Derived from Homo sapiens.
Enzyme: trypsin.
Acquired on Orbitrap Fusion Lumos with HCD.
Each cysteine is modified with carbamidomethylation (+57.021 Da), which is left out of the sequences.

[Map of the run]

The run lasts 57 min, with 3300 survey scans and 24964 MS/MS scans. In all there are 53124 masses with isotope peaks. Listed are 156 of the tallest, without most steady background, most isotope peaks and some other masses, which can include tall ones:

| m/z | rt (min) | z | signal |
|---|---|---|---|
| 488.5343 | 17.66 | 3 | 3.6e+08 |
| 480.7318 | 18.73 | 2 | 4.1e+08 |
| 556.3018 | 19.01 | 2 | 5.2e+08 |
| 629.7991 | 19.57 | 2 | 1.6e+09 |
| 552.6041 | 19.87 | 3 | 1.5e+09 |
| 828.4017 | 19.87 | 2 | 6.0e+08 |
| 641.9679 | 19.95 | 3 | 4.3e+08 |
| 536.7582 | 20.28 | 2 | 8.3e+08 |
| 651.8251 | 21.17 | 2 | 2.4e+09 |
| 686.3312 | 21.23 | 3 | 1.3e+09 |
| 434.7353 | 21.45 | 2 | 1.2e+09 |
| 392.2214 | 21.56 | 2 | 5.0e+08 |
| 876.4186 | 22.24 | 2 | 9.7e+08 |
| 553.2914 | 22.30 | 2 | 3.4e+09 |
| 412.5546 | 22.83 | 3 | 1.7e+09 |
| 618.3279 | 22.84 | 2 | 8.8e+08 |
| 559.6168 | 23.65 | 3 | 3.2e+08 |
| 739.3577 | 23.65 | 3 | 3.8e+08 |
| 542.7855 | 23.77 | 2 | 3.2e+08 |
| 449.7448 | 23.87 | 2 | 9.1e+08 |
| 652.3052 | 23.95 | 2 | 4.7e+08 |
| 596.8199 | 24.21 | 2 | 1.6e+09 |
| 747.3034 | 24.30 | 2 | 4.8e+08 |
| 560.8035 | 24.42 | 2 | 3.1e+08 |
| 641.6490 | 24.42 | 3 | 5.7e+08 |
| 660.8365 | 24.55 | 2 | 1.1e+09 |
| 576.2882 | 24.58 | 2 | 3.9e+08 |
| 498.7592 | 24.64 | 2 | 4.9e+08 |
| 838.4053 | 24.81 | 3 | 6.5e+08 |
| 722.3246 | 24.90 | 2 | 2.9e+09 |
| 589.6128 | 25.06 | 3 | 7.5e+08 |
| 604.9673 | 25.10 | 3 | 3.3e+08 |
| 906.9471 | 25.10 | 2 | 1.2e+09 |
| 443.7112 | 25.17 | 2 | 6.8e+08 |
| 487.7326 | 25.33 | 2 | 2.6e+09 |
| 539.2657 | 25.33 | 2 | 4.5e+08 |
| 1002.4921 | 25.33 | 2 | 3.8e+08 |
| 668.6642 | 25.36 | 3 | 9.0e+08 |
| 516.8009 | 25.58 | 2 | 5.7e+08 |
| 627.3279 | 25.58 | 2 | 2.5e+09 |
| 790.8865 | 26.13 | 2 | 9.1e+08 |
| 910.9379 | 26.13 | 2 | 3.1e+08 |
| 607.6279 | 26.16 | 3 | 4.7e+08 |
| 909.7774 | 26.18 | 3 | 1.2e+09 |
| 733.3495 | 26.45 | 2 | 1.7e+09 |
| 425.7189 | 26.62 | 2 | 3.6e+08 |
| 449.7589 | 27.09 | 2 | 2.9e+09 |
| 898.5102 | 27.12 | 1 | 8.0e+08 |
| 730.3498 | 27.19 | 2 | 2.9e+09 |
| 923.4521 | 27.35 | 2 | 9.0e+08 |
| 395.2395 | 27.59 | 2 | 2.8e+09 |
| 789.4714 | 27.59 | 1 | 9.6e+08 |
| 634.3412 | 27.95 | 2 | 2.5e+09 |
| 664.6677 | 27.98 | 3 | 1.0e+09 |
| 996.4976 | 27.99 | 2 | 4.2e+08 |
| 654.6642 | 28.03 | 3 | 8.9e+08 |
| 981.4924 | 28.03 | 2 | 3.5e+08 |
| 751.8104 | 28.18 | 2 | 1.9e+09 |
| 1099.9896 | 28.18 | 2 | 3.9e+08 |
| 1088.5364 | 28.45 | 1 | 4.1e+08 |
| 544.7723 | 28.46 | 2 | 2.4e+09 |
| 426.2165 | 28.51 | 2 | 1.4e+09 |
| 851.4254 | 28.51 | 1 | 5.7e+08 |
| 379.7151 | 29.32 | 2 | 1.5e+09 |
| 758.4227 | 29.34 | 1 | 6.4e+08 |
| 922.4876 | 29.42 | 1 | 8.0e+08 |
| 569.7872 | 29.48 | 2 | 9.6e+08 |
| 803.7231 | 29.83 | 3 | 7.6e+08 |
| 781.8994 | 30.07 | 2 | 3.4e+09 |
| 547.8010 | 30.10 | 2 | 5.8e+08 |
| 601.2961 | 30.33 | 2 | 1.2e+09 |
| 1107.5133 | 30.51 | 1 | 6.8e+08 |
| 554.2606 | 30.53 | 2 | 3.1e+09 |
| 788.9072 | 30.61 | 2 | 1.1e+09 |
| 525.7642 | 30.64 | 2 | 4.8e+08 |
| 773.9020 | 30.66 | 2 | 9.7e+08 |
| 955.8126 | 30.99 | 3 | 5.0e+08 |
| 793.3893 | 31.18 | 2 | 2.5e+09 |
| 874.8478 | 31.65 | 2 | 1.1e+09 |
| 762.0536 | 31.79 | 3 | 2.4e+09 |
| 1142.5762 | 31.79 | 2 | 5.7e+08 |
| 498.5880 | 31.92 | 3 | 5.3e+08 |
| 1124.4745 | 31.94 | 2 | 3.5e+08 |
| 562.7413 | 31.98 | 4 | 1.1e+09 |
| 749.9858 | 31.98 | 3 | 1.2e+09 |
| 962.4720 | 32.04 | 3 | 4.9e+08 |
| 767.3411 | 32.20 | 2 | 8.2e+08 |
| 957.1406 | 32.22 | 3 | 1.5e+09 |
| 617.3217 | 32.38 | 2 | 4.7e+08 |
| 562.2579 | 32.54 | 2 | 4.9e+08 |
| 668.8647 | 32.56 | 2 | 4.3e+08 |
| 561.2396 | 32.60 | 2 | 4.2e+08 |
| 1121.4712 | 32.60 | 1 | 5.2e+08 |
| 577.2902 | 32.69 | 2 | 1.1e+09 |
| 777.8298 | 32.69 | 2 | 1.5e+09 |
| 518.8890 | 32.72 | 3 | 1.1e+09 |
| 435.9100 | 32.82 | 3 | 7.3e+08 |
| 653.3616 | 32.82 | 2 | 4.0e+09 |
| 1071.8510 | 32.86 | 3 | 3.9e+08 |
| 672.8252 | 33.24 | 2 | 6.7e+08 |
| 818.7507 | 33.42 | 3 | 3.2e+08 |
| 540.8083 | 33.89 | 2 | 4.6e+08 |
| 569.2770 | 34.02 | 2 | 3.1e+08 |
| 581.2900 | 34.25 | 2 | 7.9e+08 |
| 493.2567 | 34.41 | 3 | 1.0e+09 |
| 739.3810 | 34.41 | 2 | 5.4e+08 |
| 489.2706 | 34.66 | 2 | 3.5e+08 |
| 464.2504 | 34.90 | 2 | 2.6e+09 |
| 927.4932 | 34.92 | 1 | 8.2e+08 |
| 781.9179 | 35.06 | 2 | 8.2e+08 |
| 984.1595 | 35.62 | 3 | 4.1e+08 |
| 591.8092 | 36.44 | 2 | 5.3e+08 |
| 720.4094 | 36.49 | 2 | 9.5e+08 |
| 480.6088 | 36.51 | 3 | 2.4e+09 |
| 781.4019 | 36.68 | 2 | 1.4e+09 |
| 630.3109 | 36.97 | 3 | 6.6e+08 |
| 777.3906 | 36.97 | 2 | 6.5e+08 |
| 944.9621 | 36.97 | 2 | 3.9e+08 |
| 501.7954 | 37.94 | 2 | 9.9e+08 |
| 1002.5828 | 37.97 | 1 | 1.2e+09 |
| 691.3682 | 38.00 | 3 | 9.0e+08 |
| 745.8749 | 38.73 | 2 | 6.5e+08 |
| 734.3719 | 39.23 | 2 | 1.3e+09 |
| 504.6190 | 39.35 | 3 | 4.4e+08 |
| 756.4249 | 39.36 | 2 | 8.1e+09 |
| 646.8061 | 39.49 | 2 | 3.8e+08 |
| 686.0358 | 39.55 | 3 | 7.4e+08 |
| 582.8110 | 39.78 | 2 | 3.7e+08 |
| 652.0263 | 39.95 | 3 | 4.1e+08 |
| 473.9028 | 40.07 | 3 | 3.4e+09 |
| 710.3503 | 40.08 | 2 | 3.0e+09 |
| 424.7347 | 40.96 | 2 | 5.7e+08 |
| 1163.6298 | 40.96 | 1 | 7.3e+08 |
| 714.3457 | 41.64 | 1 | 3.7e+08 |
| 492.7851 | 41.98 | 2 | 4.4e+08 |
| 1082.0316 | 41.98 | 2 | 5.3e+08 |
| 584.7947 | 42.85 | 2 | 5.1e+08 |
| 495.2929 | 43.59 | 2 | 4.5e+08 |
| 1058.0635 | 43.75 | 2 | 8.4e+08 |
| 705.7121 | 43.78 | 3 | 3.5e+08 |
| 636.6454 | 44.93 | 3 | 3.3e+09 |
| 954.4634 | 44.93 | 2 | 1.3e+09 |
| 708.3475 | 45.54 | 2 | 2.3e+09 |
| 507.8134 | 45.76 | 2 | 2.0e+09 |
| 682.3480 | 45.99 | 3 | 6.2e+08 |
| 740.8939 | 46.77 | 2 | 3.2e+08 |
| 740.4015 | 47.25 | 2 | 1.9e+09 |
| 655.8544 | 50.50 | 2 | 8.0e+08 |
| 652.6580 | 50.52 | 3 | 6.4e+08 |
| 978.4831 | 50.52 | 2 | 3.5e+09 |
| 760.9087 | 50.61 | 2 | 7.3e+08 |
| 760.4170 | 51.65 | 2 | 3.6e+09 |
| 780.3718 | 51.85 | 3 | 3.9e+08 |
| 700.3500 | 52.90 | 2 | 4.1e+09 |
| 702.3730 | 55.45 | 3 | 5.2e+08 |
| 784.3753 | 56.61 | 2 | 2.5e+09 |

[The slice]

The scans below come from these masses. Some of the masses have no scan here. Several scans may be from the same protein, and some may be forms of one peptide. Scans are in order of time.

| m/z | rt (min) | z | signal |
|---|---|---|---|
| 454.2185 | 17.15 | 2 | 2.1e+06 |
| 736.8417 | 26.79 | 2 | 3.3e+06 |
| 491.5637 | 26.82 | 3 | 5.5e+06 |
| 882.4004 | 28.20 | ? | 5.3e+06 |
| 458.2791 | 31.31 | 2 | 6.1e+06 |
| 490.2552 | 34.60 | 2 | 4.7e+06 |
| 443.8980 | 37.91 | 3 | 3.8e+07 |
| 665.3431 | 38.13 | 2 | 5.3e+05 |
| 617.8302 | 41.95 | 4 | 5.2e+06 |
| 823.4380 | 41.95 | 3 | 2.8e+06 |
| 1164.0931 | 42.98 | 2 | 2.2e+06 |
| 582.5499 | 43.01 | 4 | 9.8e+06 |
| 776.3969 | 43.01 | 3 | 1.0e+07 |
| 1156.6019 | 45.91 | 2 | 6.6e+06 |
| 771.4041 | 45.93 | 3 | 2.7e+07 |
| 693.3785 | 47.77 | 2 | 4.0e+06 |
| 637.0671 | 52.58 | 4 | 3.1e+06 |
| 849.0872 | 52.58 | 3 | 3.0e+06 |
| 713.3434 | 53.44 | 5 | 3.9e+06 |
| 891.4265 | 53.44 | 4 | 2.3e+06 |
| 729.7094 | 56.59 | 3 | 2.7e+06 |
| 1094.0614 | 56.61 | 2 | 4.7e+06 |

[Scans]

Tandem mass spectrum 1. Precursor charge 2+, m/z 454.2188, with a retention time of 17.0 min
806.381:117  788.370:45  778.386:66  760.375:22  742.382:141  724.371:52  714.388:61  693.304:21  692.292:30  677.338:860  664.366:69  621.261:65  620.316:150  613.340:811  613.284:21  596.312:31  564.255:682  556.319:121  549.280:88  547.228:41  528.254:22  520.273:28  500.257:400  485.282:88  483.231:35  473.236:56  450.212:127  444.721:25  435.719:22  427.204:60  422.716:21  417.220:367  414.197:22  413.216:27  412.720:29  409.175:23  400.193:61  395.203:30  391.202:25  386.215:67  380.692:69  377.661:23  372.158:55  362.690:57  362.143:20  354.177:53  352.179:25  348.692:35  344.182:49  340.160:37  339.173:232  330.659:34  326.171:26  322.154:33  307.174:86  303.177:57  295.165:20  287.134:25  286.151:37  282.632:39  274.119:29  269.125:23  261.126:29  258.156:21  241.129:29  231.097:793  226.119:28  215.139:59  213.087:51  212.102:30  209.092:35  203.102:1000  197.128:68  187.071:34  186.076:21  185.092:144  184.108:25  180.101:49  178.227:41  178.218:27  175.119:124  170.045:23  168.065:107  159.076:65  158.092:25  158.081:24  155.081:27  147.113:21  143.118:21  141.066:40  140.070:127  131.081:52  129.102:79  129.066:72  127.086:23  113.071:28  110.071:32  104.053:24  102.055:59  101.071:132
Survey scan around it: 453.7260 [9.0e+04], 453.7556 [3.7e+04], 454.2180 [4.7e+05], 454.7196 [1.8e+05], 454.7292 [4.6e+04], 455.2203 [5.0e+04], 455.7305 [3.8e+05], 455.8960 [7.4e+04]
Shortlist:
1. TEIM[Oxidation]NQR, probability 99%
Identified fragments: 101.071 [imm. Q], 102.055 [imm. E], 104.053 [imm. M], 158.092 [y(1)-NH3+], 175.119 [y(1)+], 203.102 [a(2)+], 213.087 [b(2)-H2O+], 231.097 [b(2)+], 261.126 [internal-IM[Oxidation]], 274.119 [y(4)-NH3++], 282.632 [y(4)++], 286.151 [y(2)-NH3+], 303.177 [y(2)+], 307.174 [y(5)-CH4SO++], 326.171 [b(3)-H2O+], 330.659 [y(5)-NH3++], 339.173 [y(5)++], 344.182 [b(3)+], 400.193 [y(3)-NH3+], 417.220 [y(3)+], 500.257 [y(4)-CH4SO+], 547.228 [y(4)-NH3+], 564.255 [y(4)+], 613.340 [y(5)-CH4SO+], 677.338 [y(5)+], 742.382 [y(6)-CH4SO+], 788.370 [y(6)-H2O+], 806.381 [y(6)+]

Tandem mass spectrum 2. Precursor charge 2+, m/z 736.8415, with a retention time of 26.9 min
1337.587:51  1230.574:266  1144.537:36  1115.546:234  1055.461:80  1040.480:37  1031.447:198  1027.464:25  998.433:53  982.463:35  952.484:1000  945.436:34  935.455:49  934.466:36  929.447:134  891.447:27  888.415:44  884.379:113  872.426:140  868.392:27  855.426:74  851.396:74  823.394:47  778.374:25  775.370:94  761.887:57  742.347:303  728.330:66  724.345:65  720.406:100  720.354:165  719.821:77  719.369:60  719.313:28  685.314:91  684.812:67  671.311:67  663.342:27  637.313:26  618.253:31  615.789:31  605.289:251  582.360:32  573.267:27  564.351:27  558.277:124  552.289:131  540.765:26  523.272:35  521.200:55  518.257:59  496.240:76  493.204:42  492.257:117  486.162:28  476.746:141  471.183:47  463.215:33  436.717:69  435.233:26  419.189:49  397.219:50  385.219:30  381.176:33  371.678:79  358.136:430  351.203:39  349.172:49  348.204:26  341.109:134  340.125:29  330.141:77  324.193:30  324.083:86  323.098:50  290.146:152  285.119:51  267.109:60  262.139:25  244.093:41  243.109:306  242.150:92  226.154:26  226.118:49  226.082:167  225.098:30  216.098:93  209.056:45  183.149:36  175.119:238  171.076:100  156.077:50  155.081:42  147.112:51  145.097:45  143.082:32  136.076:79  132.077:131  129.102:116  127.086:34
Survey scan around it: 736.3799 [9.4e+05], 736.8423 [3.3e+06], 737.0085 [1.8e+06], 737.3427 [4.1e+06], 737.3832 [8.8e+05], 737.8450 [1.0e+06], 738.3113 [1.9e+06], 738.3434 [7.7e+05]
Shortlist:
1. NQDYPIHSVEDR, probability 99%
Identified fragments: 136.076 [imm. Y], 175.119 [y(1)+], 216.098 [internal-QD-CO], 225.098 [b(2)-H2O+], 226.082 [b(2)-NH3+], 243.109 [b(2)+], 244.093 [internal-QD], 290.146 [y(2)+], 330.141 [a(3)+], 340.125 [b(3)-H2O+], 341.109 [b(3)-NH3+], 348.204 [internal-PIH], 358.136 [b(3)+], 371.678 [y(6)++], 419.189 [y(3)+], 435.233 [internal-PIHS], 476.746 [y(8)++], 493.204 [a(4)+], 518.257 [y(4)+], 521.200 [b(4)+], 558.277 [y(9)++], 605.289 [y(5)+], 615.789 [y(10)++], 618.253 [b(5)+], 663.342 [internal-PIHSVE], 671.311 [y(11)-NH3++], 728.330 [p-NH3++], 742.347 [y(6)+], 855.426 [y(7)+], 868.392 [b(7)+], 934.466 [y(8)-H2O+], 935.455 [y(8)-NH3+], 952.484 [y(8)+], 1115.546 [y(9)+], 1230.574 [y(10)+]

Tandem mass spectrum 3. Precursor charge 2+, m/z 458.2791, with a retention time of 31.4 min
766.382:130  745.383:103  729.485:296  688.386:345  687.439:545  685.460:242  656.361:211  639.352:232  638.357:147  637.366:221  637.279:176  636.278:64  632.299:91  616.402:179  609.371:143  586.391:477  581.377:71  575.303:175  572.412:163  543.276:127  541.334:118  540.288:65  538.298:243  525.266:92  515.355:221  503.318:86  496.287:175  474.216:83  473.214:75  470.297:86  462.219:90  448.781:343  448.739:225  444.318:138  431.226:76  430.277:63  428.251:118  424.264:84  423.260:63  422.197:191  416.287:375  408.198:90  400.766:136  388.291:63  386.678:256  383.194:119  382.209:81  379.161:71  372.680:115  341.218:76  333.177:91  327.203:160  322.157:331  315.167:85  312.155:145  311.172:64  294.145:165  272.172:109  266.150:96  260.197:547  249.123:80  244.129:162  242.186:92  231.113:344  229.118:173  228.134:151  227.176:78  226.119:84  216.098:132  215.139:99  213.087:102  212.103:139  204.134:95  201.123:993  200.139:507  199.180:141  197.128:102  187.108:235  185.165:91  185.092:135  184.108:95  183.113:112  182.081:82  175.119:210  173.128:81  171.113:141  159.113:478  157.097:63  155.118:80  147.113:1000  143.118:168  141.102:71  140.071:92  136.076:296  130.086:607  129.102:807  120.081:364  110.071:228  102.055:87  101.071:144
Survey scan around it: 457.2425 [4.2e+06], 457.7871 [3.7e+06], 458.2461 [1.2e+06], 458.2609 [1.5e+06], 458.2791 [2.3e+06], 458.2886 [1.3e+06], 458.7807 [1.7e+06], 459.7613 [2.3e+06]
Shortlist:
1. DLDKALLK, probability 99%
Identified fragments: 129.102 [y(1)-H2O+], 130.086 [y(1)-NH3+], 147.113 [y(1)+], 201.123 [a(2)+], 229.118 [b(2)+], 242.186 [y(2)-H2O+], 260.197 [y(2)+], 315.167 [internal-DKA], 400.766 [y(7)++], 428.251 [internal-LDKA], 444.318 [y(4)+], 525.266 [b(5)-H2O+], 543.276 [b(5)+], 572.412 [y(5)+], 638.357 [b(6)-H2O+], 656.361 [b(6)+], 687.439 [y(6)+]
Further peaks fit a co-eluting peptide: NIILEEGK/2 at m/z 458.26, with 204.134 [y(2)+], 228.134 [b(2)+], 333.177 [y(3)+], 341.218 [b(3)+], 462.219 [y(4)+], 575.303 [y(5)+], 688.386 [y(6)+]

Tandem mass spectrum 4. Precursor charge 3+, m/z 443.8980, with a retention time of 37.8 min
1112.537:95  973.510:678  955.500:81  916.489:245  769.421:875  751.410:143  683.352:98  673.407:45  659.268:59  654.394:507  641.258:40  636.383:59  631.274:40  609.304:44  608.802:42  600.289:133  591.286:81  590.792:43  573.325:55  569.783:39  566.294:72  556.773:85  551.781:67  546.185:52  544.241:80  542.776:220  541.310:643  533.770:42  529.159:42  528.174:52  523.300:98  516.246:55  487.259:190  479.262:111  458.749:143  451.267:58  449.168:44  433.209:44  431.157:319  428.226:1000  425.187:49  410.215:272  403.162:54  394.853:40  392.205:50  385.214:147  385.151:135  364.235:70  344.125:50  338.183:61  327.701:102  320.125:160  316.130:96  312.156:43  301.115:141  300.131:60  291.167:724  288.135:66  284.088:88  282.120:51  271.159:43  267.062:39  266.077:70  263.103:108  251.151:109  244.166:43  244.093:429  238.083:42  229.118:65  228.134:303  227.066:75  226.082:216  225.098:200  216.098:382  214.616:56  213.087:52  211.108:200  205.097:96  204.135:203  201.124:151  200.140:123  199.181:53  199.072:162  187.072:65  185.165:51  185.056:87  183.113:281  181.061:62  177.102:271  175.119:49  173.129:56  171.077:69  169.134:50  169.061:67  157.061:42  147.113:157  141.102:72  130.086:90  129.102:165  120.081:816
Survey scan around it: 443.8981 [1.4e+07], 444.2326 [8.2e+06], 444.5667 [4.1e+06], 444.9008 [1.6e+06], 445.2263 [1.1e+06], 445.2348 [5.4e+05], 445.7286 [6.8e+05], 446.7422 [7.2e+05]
Shortlist:
1. INEGFDLLHSGK, probability 99%
Identified fragments: 120.081 [imm. F], 129.102 [y(1)-H2O+], 130.086 [y(1)-NH3+], 147.113 [y(1)+], 169.061 [internal-EG-H2O], 177.102 [internal-GF-CO], 187.072 [internal-EG], 200.140 [a(2)+], 201.124 [internal-DL-CO], 204.135 [y(2)+], 205.097 [internal-GF], 211.108 [b(2)-NH3+], 214.616 [y(4)++], 216.098 [internal-NE-CO], 225.098 [internal-HS], 226.082 [internal-NE-H2O], 228.134 [b(2)+], 229.118 [internal-DL], 244.093 [internal-NE], 251.151 [internal-LH], 263.103 [internal-FD], 271.159 [y(5)++], 282.120 [internal-HSG], 291.167 [y(3)+], 301.115 [internal-NEG], 320.125 [internal-GFD], 327.701 [y(6)++], 338.183 [internal-LHS], 364.235 [internal-LLH], 385.214 [y(7)++], 410.215 [y(4)-H2O+], 428.226 [y(4)+], 433.209 [internal-GFDL], 449.168 [internal-EGFD], 451.267 [internal-LLHS], 458.749 [y(8)++], 479.262 [internal-DLLH], 487.259 [y(9)++], 523.300 [y(5)-H2O+], 541.310 [y(5)+], 542.776 [y(10)-H2O++], 544.241 [b(5)-NH3+], 551.781 [y(10)++], 600.289 [y(11)-NH3++], 608.802 [y(11)++], 609.304 [y(11)++ iso1], 636.383 [y(6)-H2O+], 654.394 [y(6)+], 659.268 [b(6)-NH3+], 751.410 [y(7)-H2O+], 769.421 [y(7)+], 916.489 [y(8)+], 955.500 [y(9)-H2O+], 973.510 [y(9)+]

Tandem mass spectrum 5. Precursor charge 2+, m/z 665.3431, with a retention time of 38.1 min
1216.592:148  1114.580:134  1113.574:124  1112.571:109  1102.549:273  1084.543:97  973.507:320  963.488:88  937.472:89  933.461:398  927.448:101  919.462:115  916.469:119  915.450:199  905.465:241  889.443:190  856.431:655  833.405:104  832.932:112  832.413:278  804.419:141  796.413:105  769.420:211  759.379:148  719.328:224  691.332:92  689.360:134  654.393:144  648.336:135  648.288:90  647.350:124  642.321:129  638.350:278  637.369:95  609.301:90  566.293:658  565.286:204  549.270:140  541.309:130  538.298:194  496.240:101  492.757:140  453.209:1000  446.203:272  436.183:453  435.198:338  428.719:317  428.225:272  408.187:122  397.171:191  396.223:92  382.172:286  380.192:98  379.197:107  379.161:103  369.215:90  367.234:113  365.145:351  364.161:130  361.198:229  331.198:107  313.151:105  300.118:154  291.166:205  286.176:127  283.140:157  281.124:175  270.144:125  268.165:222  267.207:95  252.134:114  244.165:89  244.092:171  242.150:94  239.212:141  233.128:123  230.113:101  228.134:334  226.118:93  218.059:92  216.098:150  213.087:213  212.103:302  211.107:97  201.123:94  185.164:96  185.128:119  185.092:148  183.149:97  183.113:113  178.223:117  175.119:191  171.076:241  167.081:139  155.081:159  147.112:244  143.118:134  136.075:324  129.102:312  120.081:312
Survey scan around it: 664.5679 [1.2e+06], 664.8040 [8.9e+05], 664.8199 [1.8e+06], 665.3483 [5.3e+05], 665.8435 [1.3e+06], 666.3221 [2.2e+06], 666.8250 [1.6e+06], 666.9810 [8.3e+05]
The same neutral mass as scan 4, in a different charge state and at about the same time. Recurring here: scan 4's b(2)+, y(1)+, y(3)+, y(4)+, y(5)+, y(6)+, y(7)+ and y(9)+.
Shortlist:
1. INEGFDLLHSGK, probability 99%
Identified fragments: 120.081 [imm. F], 129.102 [y(1)-H2O+], 147.112 [y(1)+], 211.107 [b(2)-NH3+], 228.134 [b(2)+], 291.166 [y(3)+], 397.171 [b(4)-NH3+], 428.225 [y(4)+], 541.309 [y(5)+], 637.369 [y(6)-NH3+], 654.393 [y(6)+], 769.420 [y(7)+], 973.507 [y(9)+], 1084.543 [y(10)-H2O+], 1102.549 [y(10)+], 1216.592 [y(11)+]

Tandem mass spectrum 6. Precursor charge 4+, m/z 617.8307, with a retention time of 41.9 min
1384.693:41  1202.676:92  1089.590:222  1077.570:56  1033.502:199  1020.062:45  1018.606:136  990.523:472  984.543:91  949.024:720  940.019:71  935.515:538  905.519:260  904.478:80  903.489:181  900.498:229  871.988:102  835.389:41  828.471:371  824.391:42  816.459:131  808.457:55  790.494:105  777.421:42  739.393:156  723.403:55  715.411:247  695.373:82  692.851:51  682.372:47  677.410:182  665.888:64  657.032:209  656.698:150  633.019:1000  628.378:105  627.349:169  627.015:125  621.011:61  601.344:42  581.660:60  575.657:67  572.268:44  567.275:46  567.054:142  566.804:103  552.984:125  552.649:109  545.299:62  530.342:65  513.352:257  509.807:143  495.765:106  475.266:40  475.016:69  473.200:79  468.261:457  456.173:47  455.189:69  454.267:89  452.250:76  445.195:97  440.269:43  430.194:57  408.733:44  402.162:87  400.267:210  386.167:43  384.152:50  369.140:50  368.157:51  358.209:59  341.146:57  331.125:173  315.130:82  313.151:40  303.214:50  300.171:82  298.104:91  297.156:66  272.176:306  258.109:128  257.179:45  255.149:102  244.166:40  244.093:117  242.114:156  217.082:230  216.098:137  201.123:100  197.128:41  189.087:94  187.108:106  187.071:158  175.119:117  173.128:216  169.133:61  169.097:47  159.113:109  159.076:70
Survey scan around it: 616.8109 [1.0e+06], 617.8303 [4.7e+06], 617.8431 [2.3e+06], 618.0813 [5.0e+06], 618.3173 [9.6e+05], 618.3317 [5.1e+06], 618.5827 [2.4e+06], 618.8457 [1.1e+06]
Shortlist:
1. VSQDAAPGSPLDKLVSSTSDLPKR, probability 99%
Identified fragments: 159.076 [internal-DA-CO], 159.113 [a(2)+], 169.097 [b(2)-H2O+], 175.119 [y(1)+], 187.071 [internal-DA], 187.108 [b(2)+], 189.087 [internal-ST], 216.098 [internal-SQ], 242.114 [internal-PGS], 244.093 [internal-QD], 257.179 [y(4)++], 258.109 [internal-DAA], 297.156 [b(3)-H2O+], 303.214 [y(2)+], 313.151 [internal-APGS], 315.130 [internal-QDA], 331.125 [internal-SQD], 358.209 [y(6)++], 386.167 [internal-QDAA], 400.267 [y(3)+], 402.162 [internal-SQDA], 408.733 [y(7)++], 430.194 [b(4)+], 452.250 [y(8)++], 454.267 [internal-PLDK], 495.765 [y(9)++], 513.352 [y(4)+], 545.299 [y(10)++], 552.649 [y(15)+++], 552.984 [y(15)+++ iso1], 567.275 [internal-PGSPLD], 572.268 [b(6)+], 581.660 [y(16)+++], 628.378 [y(5)+], 633.019 [y(18)+++], 656.698 [y(19)+++], 657.032 [y(19)+++ iso1], 665.888 [y(12)++], 715.411 [y(6)+], 723.403 [y(13)++], 816.459 [y(7)+], 828.471 [y(15)++], 871.988 [y(16)++], 900.498 [y(17)++], 903.489 [y(8)+], 940.019 [y(18)-H2O++], 949.024 [y(18)++], 984.543 [y(19)++], 990.523 [y(9)+], 1020.062 [y(20)++], 1077.570 [y(21)++], 1089.590 [y(10)+], 1202.676 [y(11)+]

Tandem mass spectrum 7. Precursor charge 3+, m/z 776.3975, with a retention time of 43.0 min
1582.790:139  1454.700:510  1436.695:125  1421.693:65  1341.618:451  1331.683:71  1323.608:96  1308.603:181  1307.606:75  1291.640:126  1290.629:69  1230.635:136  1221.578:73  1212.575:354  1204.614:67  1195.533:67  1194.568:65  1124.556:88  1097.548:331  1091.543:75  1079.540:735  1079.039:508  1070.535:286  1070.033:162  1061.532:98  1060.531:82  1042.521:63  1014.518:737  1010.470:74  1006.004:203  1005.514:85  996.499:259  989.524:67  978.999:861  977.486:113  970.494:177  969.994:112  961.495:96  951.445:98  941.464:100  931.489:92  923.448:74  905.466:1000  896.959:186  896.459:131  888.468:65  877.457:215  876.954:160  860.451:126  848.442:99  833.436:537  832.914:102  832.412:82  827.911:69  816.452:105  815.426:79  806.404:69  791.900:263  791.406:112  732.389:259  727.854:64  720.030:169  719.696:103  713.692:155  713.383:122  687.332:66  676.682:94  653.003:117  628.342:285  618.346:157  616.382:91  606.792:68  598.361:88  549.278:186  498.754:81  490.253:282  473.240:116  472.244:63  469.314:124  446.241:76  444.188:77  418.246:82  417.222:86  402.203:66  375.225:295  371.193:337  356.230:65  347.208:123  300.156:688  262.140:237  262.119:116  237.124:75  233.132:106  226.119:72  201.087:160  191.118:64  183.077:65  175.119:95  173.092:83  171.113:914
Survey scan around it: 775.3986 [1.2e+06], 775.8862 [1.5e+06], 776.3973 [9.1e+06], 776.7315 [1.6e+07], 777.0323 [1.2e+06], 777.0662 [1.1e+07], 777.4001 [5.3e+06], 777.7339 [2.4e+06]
Shortlist:
1. GLEAFGGLKLEDTYTNKDLDK, probability 99%
Identified fragments: 171.113 [b(2)+], 173.092 [internal-EA-CO], 183.077 [internal-EA-H2O], 201.087 [internal-EA], 262.119 [internal-FGG], 262.140 [y(2)+], 300.156 [b(3)+], 356.230 [internal-GGLK], 371.193 [b(4)+], 375.225 [y(3)+], 417.222 [y(7)++], 472.244 [y(4)-H2O+], 490.253 [y(4)+], 498.754 [y(8)++], 549.278 [y(9)++], 606.792 [y(10)++], 618.346 [y(5)+], 676.682 [y(18)+++], 719.696 [y(19)+++], 720.030 [y(19)+++ iso1], 727.854 [y(12)++], 732.389 [y(6)+], 791.900 [y(13)++], 815.426 [y(7)-H2O+], 833.436 [y(7)+], 848.442 [y(14)++], 876.954 [y(15)++], 877.457 [y(15)++ iso1], 896.459 [y(16)-H2O++], 896.959 [y(16)-NH3++], 905.466 [y(16)++], 969.994 [y(17)-H2O++], 970.494 [y(17)-NH3++], 978.999 [y(17)++], 996.499 [y(8)+], 1005.514 [y(18)-H2O++], 1006.004 [y(18)-NH3++], 1014.518 [y(18)++], 1070.033 [y(19)-H2O++], 1070.535 [y(19)-NH3++], 1079.039 [y(19)++], 1079.540 [y(9)-H2O+], 1097.548 [y(9)+], 1194.568 [y(10)-H2O+], 1212.575 [y(10)+], 1230.635 [b(12)+], 1323.608 [y(11)-H2O+], 1331.683 [b(13)+], 1341.618 [y(11)+], 1436.695 [y(12)-H2O+], 1454.700 [y(12)+], 1582.790 [y(13)+]

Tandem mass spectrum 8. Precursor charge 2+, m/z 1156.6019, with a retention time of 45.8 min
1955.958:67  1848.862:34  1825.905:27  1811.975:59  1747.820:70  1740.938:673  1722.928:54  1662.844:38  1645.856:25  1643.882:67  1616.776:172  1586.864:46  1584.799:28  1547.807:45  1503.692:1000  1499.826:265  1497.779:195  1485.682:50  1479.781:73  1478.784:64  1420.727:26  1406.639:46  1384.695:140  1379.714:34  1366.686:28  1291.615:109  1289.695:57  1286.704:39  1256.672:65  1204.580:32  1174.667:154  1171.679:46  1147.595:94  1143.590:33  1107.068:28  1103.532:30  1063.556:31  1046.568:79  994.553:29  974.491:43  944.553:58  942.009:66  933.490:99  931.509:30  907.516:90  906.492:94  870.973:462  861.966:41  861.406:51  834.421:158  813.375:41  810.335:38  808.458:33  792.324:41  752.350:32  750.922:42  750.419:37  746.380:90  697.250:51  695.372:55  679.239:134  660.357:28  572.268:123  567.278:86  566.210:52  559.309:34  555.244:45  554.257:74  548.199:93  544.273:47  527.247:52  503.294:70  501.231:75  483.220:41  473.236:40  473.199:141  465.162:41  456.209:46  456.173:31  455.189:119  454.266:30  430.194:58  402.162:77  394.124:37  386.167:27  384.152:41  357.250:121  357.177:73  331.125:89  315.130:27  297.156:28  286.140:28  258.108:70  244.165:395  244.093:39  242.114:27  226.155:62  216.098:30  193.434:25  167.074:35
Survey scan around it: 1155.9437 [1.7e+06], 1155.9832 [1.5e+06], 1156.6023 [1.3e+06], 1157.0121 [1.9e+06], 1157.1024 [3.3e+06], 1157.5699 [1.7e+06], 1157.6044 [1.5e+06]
Against scan 6, the neutral mass is about 156.10 Da lighter. The peaks in common include scan 6's b(4)+ and b(6)+. Moved by the same mass: that scan's y(3)+ to 244.165 (y(2)+ here), y(4)+ to 357.250 (y(3)+ here), y(6)+ to 559.309 (y(5)+ here), y(7)+ to 660.357 (y(6)+ here), y(9)+ to 834.421 (y(8)+ here).
Shortlist:
1. VSQDAAPGSPLDKLVSSTSDLPK, probability 99%
Identified fragments: 216.098 [internal-SQ], 226.155 [y(2)-H2O+], 242.114 [internal-PGS], 244.093 [internal-QD], 244.165 [y(2)+], 258.108 [internal-DAA], 297.156 [b(3)-H2O+], 315.130 [internal-QDA], 331.125 [internal-SQD], 357.250 [y(3)+], 386.167 [internal-QDAA], 402.162 [internal-SQDA], 430.194 [b(4)+], 454.266 [y(4)-H2O+], 473.236 [a(5)+], 483.220 [b(5)-H2O+], 501.231 [b(5)+], 544.273 [a(6)+], 554.257 [b(6)-H2O+], 555.244 [b(6)-NH3+], 559.309 [y(5)+], 567.278 [internal-PGSPLD], 572.268 [b(6)+], 660.357 [y(6)+], 750.419 [y(14)++], 750.922 [y(14)++ iso1], 813.375 [b(9)+], 834.421 [y(8)+], 861.966 [y(17)-H2O++], 870.973 [y(17)++], 906.492 [y(18)++], 933.490 [y(9)+], 942.009 [y(19)++], 1046.568 [y(10)+], 1063.556 [y(21)++], 1107.068 [y(22)++], 1147.595 [p-H2O++], 1174.667 [y(11)+], 1289.695 [y(12)+], 1379.714 [b(14)+], 1478.784 [b(15)+], 1479.781 [b(15)+ iso1], 1499.826 [y(14)+], 1547.807 [b(16)-H2O+], 1586.864 [y(15)+], 1643.882 [y(16)+], 1722.928 [y(17)-H2O+], 1740.938 [y(17)+], 1811.975 [y(18)+], 1955.958 [b(20)+]

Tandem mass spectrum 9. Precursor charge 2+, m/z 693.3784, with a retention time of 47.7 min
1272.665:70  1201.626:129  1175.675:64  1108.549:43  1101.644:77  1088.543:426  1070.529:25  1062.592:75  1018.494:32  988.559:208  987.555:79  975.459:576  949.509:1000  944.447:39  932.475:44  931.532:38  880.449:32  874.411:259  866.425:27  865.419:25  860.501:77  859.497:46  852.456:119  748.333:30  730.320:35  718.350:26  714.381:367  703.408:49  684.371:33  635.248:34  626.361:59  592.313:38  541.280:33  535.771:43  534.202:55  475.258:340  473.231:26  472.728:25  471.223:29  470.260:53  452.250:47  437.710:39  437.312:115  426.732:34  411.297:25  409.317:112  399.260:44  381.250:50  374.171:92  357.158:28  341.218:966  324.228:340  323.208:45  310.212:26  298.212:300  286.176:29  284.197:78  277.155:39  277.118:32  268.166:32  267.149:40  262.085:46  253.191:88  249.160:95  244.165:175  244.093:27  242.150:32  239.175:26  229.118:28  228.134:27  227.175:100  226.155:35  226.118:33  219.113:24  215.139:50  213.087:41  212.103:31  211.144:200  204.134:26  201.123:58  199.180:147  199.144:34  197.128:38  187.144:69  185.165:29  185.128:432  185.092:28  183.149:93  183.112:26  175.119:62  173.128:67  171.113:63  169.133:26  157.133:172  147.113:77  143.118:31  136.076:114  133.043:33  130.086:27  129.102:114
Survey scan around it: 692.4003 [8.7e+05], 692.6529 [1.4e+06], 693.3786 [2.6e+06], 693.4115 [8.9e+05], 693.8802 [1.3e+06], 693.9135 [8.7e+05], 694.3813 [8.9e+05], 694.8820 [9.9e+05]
Shortlist:
1. IAILTCPFEPPK, probability 99%
Identified fragments: 129.102 [y(1)-H2O+], 130.086 [y(1)-NH3+], 133.043 [imm. C(cam)], 147.113 [y(1)+], 157.133 [a(2)+], 185.128 [b(2)+], 187.144 [internal-LT-CO], 197.128 [internal-LT-H2O], 199.180 [internal-IL-CO], 215.139 [internal-LT], 226.155 [y(2)-H2O+], 227.175 [internal-IL], 244.165 [y(2)+], 262.085 [internal-TC], 277.118 [internal-FE], 298.212 [b(3)+], 323.208 [y(3)-H2O+], 341.218 [y(3)+], 374.171 [internal-PFE], 399.260 [internal-AILT], 411.297 [b(4)+], 437.710 [y(7)++], 452.250 [y(4)-H2O+], 470.260 [y(4)+], 471.223 [internal-PFEP], 534.202 [internal-CPFE], 535.771 [y(9)-H2O++], 592.313 [y(10)-H2O++], 684.371 [p-H2O++], 714.381 [y(6)+], 874.411 [y(7)+], 975.459 [y(8)+], 1070.529 [y(9)-H2O+], 1088.543 [y(9)+], 1201.626 [y(10)+], 1272.665 [y(11)+]

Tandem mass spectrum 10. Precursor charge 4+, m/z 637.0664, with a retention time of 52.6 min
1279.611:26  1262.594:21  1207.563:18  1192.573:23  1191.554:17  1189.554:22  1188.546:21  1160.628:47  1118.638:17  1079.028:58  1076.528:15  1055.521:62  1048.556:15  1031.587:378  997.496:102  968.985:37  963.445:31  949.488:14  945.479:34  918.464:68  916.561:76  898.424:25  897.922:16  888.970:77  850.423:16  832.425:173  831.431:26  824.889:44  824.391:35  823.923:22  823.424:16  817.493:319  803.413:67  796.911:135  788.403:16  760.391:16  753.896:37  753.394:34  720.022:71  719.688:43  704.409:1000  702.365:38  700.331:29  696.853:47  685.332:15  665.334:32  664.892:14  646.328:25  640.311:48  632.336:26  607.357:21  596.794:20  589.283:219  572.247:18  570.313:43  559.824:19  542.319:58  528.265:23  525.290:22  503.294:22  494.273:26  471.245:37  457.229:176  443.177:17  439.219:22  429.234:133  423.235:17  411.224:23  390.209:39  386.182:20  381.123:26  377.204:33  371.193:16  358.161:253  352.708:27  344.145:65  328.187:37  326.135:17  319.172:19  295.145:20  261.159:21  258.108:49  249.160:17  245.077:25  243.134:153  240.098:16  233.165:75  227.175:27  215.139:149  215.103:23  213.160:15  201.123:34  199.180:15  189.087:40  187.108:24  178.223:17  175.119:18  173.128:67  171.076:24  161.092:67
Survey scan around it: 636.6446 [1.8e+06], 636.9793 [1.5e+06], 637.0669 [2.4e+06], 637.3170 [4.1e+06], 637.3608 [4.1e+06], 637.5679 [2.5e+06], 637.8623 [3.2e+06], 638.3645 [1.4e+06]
Shortlist:
1. TSSLYGCLASLLSHHSAQELAGSR, probability 99%
Identified fragments: 161.092 [a(2)+], 171.076 [b(2)-H2O+], 175.119 [y(1)+], 189.087 [b(2)+], 258.108 [b(3)-H2O+], 319.172 [y(3)+], 371.193 [b(4)-H2O+], 381.123 [internal-YGC], 390.209 [y(4)+], 503.294 [y(5)+], 528.265 [y(10)++], 596.794 [y(11)++], 632.336 [y(6)+], 640.311 [y(12)++], 646.328 [y(18)+++], 665.334 [y(19)+++], 696.853 [y(13)++], 719.688 [y(20)+++], 720.022 [y(20)+++ iso1], 753.394 [y(14)++], 753.896 [y(14)++ iso1], 760.391 [y(7)+], 788.403 [y(15)-NH3++], 796.911 [y(15)++], 823.424 [y(16)-H2O++], 823.923 [y(16)-NH3++], 831.431 [y(8)+], 832.425 [y(16)++], 888.970 [y(17)++], 918.464 [y(9)+], 968.985 [y(18)++], 997.496 [y(19)++], 1055.521 [y(10)+], 1079.028 [y(20)++], 1192.573 [y(11)+], 1262.594 [y(12)-NH3+], 1279.611 [y(12)+]

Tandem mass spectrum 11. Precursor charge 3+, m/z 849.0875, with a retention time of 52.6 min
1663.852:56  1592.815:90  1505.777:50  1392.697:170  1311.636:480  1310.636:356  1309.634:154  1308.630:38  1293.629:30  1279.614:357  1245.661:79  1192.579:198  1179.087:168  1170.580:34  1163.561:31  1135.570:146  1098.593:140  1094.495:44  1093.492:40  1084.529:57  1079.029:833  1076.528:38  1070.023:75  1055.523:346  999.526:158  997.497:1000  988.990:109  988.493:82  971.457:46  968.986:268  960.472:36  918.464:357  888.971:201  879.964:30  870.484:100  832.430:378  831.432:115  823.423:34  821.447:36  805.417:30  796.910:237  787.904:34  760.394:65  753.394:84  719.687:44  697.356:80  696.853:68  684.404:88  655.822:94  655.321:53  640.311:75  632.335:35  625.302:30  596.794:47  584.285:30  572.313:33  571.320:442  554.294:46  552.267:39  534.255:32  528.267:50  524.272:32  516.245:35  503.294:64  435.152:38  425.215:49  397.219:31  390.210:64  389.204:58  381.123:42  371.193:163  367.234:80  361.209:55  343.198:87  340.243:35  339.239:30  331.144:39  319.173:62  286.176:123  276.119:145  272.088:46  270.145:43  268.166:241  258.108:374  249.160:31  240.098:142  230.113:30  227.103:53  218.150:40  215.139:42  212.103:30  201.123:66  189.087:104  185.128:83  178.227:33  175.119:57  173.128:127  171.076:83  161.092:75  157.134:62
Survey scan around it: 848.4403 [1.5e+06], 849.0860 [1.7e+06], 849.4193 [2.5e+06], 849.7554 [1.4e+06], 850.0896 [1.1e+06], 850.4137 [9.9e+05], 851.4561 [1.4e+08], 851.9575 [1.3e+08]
The same neutral mass as scan 10, in a different charge state and at about the same time. Recurring here: that scan's y(13)++, y(14)++, y(15)++, y(16)++, y(17)++, y(18)++, y(19)++ and y(20)++.
Shortlist:
1. TSSLYGCLASLLSHHSAQELAGSR, probability 99%
Identified fragments: 157.134 [internal-LA-CO], 161.092 [a(2)+], 171.076 [b(2)-H2O+], 173.128 [internal-SL-CO], 175.119 [y(1)+], 185.128 [internal-LA], 189.087 [b(2)+], 201.123 [internal-SL], 258.108 [b(3)-H2O+], 276.119 [b(3)+], 319.173 [y(3)+], 331.144 [internal-GCL], 361.209 [a(4)+], 371.193 [b(4)-H2O+], 381.123 [internal-YGC], 389.204 [b(4)+], 390.210 [y(4)+], 503.294 [y(5)+], 524.272 [a(5)+], 528.267 [y(10)++], 534.255 [b(5)-H2O+], 552.267 [b(5)+], 596.794 [y(11)++], 632.335 [y(6)+], 640.311 [y(12)++], 696.853 [y(13)++], 697.356 [y(13)++ iso1], 753.394 [y(14)++], 760.394 [y(7)+], 787.904 [y(15)-H2O++], 796.910 [y(15)++], 823.423 [y(16)-H2O++], 831.432 [y(8)+], 832.430 [y(16)++], 879.964 [y(17)-H2O++], 888.971 [y(17)++], 918.464 [y(9)+], 960.472 [y(18)-NH3++], 968.986 [y(18)++], 988.493 [y(19)-H2O++], 988.990 [y(19)-NH3++], 997.497 [y(19)++], 1055.523 [y(10)+], 1079.029 [y(20)++], 1135.570 [y(21)++], 1170.580 [y(22)-NH3++], 1179.087 [y(22)++], 1192.579 [y(11)+], 1279.614 [y(12)+], 1392.697 [y(13)+], 1505.777 [y(14)+], 1592.815 [y(15)+], 1663.852 [y(16)+]

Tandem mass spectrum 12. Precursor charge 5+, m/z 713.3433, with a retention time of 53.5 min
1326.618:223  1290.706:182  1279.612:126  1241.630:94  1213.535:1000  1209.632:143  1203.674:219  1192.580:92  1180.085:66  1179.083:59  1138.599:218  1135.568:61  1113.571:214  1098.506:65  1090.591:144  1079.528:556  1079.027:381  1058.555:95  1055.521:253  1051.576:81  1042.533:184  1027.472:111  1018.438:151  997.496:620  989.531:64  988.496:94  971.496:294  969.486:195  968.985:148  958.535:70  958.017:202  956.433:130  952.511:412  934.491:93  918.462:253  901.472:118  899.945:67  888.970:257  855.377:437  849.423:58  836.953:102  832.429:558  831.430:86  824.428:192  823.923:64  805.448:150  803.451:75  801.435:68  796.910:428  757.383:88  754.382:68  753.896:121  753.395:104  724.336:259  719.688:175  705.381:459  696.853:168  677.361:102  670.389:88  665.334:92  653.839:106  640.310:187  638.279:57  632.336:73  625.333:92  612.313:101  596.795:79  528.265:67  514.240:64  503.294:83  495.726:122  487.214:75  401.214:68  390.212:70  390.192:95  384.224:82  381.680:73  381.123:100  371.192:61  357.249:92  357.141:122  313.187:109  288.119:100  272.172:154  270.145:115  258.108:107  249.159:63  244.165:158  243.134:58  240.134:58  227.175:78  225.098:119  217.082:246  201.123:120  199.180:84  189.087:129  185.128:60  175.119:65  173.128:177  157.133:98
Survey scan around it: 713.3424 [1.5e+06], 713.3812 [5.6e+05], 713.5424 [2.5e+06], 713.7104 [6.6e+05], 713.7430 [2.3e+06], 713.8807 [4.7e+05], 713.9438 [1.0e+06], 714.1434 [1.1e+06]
Against scan 11, this peptide measures about 1017.44 Da heavier. The peaks in common include scan 11's y(15)++, y(16)++, y(17)++, y(18)++, y(19)++, y(20)++, y(21)++ and y(22)++.
Shortlist:
1. LSTHNGNMYTSSLYGCLASLLSHHSAQELAGSR, probability 99%
Identified fragments: 173.128 [a(2)+], 175.119 [y(1)+], 201.123 [b(2)+], 371.192 [internal-QEL], 381.123 [internal-YGC], 390.212 [y(4)+], 503.294 [y(5)+], 528.265 [y(10)++], 596.795 [y(11)++], 632.336 [y(6)+], 638.279 [b(12)-H2O++], 640.310 [y(12)++], 665.334 [y(19)+++], 696.853 [y(13)++], 719.688 [y(20)+++], 724.336 [b(7)+], 753.395 [y(14)++], 753.896 [y(14)++ iso1], 757.383 [y(21)+++], 796.910 [y(15)++], 831.430 [y(8)+], 832.429 [y(16)++], 855.377 [b(8)+], 888.970 [y(17)++], 918.462 [y(9)+], 968.985 [y(18)++], 969.486 [y(18)++ iso1], 988.496 [y(19)-H2O++], 997.496 [y(19)++], 1018.438 [b(9)+], 1055.521 [y(10)+], 1079.027 [y(20)++], 1079.528 [y(20)++ iso1], 1135.568 [y(21)++], 1179.083 [y(22)++], 1192.580 [y(11)+], 1279.612 [y(12)+]

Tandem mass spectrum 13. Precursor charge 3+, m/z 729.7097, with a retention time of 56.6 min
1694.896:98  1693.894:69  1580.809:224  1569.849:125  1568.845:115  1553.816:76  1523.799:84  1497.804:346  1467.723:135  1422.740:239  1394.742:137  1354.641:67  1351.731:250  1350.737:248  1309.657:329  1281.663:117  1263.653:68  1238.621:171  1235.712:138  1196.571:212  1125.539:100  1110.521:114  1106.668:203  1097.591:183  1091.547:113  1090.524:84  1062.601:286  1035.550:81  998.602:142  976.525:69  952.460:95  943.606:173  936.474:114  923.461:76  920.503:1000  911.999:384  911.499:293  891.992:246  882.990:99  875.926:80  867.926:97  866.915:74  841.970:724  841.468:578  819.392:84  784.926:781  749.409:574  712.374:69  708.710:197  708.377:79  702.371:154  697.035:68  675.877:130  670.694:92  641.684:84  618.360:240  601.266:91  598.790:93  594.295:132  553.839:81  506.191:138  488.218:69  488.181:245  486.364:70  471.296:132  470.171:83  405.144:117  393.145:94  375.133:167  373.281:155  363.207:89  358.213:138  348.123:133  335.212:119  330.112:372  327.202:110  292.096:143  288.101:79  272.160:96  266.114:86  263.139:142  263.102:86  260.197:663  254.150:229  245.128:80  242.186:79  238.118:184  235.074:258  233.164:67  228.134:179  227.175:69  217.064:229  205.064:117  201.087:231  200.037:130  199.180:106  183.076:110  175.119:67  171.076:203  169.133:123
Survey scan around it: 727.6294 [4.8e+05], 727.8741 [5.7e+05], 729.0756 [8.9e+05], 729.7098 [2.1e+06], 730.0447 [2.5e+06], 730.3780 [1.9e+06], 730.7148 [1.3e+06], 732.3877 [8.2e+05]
Shortlist:
1. [Acetyl]-ASM[Oxidation]GTLAFDEYGRPFLIIK, probability 99%
Identified fragments: 183.076 [b(2)-H2O+], 199.180 [internal-LI-CO], 201.087 [b(2)+], 205.064 [internal-M[Oxidation]G], 217.064 [internal-SM[Oxidation]-H2O], 227.175 [internal-LI], 235.074 [internal-SM[Oxidation]], 242.186 [y(2)-H2O+], 245.128 [internal-PF], 254.150 [internal-GTL-H2O], 260.197 [y(2)+], 263.102 [internal-FD], 272.160 [internal-GTL], 292.096 [internal-SM[Oxidation]G], 330.112 [b(3)-H2O+], 348.123 [b(3)+], 358.213 [internal-PFL], 373.281 [y(3)+], 393.145 [internal-SM[Oxidation]GT], 405.144 [b(4)+], 471.296 [internal-PFLI], 486.364 [y(4)+], 488.181 [b(5)-H2O+], 506.191 [b(5)+], 553.839 [y(9)++], 601.266 [b(6)-H2O+], 618.360 [y(10)++], 675.877 [y(11)++], 708.377 [p-CH4SO+++], 708.710 [p-CH4SO+++ iso1], 749.409 [y(12)++], 784.926 [y(13)++], 841.468 [y(14)++], 841.970 [y(14)++ iso1], 882.990 [y(15)-H2O++], 891.992 [y(15)++], 911.499 [y(16)-H2O++], 911.999 [y(16)-H2O++ iso1], 920.503 [y(16)++], 943.606 [y(8)+], 1106.668 [y(9)+], 1235.712 [y(10)+], 1350.737 [y(11)+], 1351.731 [y(11)+ iso1], 1497.804 [y(12)+], 1568.845 [y(13)+], 1569.849 [y(13)+ iso1]

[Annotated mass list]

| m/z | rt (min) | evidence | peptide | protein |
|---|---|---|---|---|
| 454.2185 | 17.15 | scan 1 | TEIM[Oxidation]NQR | HMGCS2 |
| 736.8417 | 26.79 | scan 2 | NQDYPIHSVEDR | GATM |
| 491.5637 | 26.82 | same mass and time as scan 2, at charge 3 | NQDYPIHSVEDR | GATM |
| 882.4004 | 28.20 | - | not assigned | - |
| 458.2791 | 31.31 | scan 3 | DLDKALLK | HMGCS2 |
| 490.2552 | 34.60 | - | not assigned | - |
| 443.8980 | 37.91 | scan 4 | INEGFDLLHSGK | ADH1B (or a close relative) |
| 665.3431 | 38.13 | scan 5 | INEGFDLLHSGK | ADH1B (or a close relative) |
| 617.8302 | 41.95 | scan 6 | VSQDAAPGSPLDKLVSSTSDLPKR | HMGCS2 |
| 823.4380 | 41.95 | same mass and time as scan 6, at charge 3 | VSQDAAPGSPLDKLVSSTSDLPKR | HMGCS2 |
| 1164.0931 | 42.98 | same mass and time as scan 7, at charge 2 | GLEAFGGLKLEDTYTNKDLDK | HMGCS2 |
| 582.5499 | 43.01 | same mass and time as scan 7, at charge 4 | GLEAFGGLKLEDTYTNKDLDK | HMGCS2 |
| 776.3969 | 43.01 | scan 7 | GLEAFGGLKLEDTYTNKDLDK | HMGCS2 |
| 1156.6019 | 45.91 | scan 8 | VSQDAAPGSPLDKLVSSTSDLPK | HMGCS2 |
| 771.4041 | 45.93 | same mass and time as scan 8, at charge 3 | VSQDAAPGSPLDKLVSSTSDLPK | HMGCS2 |
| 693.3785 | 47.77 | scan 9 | IAILTCPFEPPK | CCT5 |
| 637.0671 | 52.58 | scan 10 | TSSLYGCLASLLSHHSAQELAGSR | HMGCS2 |
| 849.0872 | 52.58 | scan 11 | TSSLYGCLASLLSHHSAQELAGSR | HMGCS2 |
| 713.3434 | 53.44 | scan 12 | LSTHNGNMYTSSLYGCLASLLSHHSAQELAGSR | HMGCS2 |
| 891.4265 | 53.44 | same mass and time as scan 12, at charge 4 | LSTHNGNMYTSSLYGCLASLLSHHSAQELAGSR | HMGCS2 |
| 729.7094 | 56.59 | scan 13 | [Acetyl]-ASM[Oxidation]GTLAFDEYGRPFLIIK | CCT5 |
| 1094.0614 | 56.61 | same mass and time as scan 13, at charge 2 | [Acetyl]-ASM[Oxidation]GTLAFDEYGRPFLIIK | CCT5 |

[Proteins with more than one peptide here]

- Scans 1, 3, 6, 7, 8, 10, 11 and 12: 7 peptides of Hydroxymethylglutaryl-CoA synthase, mitochondrial (HMGCS2, P54868). These scans cover residues 334-358, 374-406, 425-448 and 461-467 of its 508 residues.
- Scans 9 and 13: 2 peptides of T-complex protein 1 subunit epsilon (CCT5, P48643). These scans cover residues 2-20 and 248-259 of its 541 residues.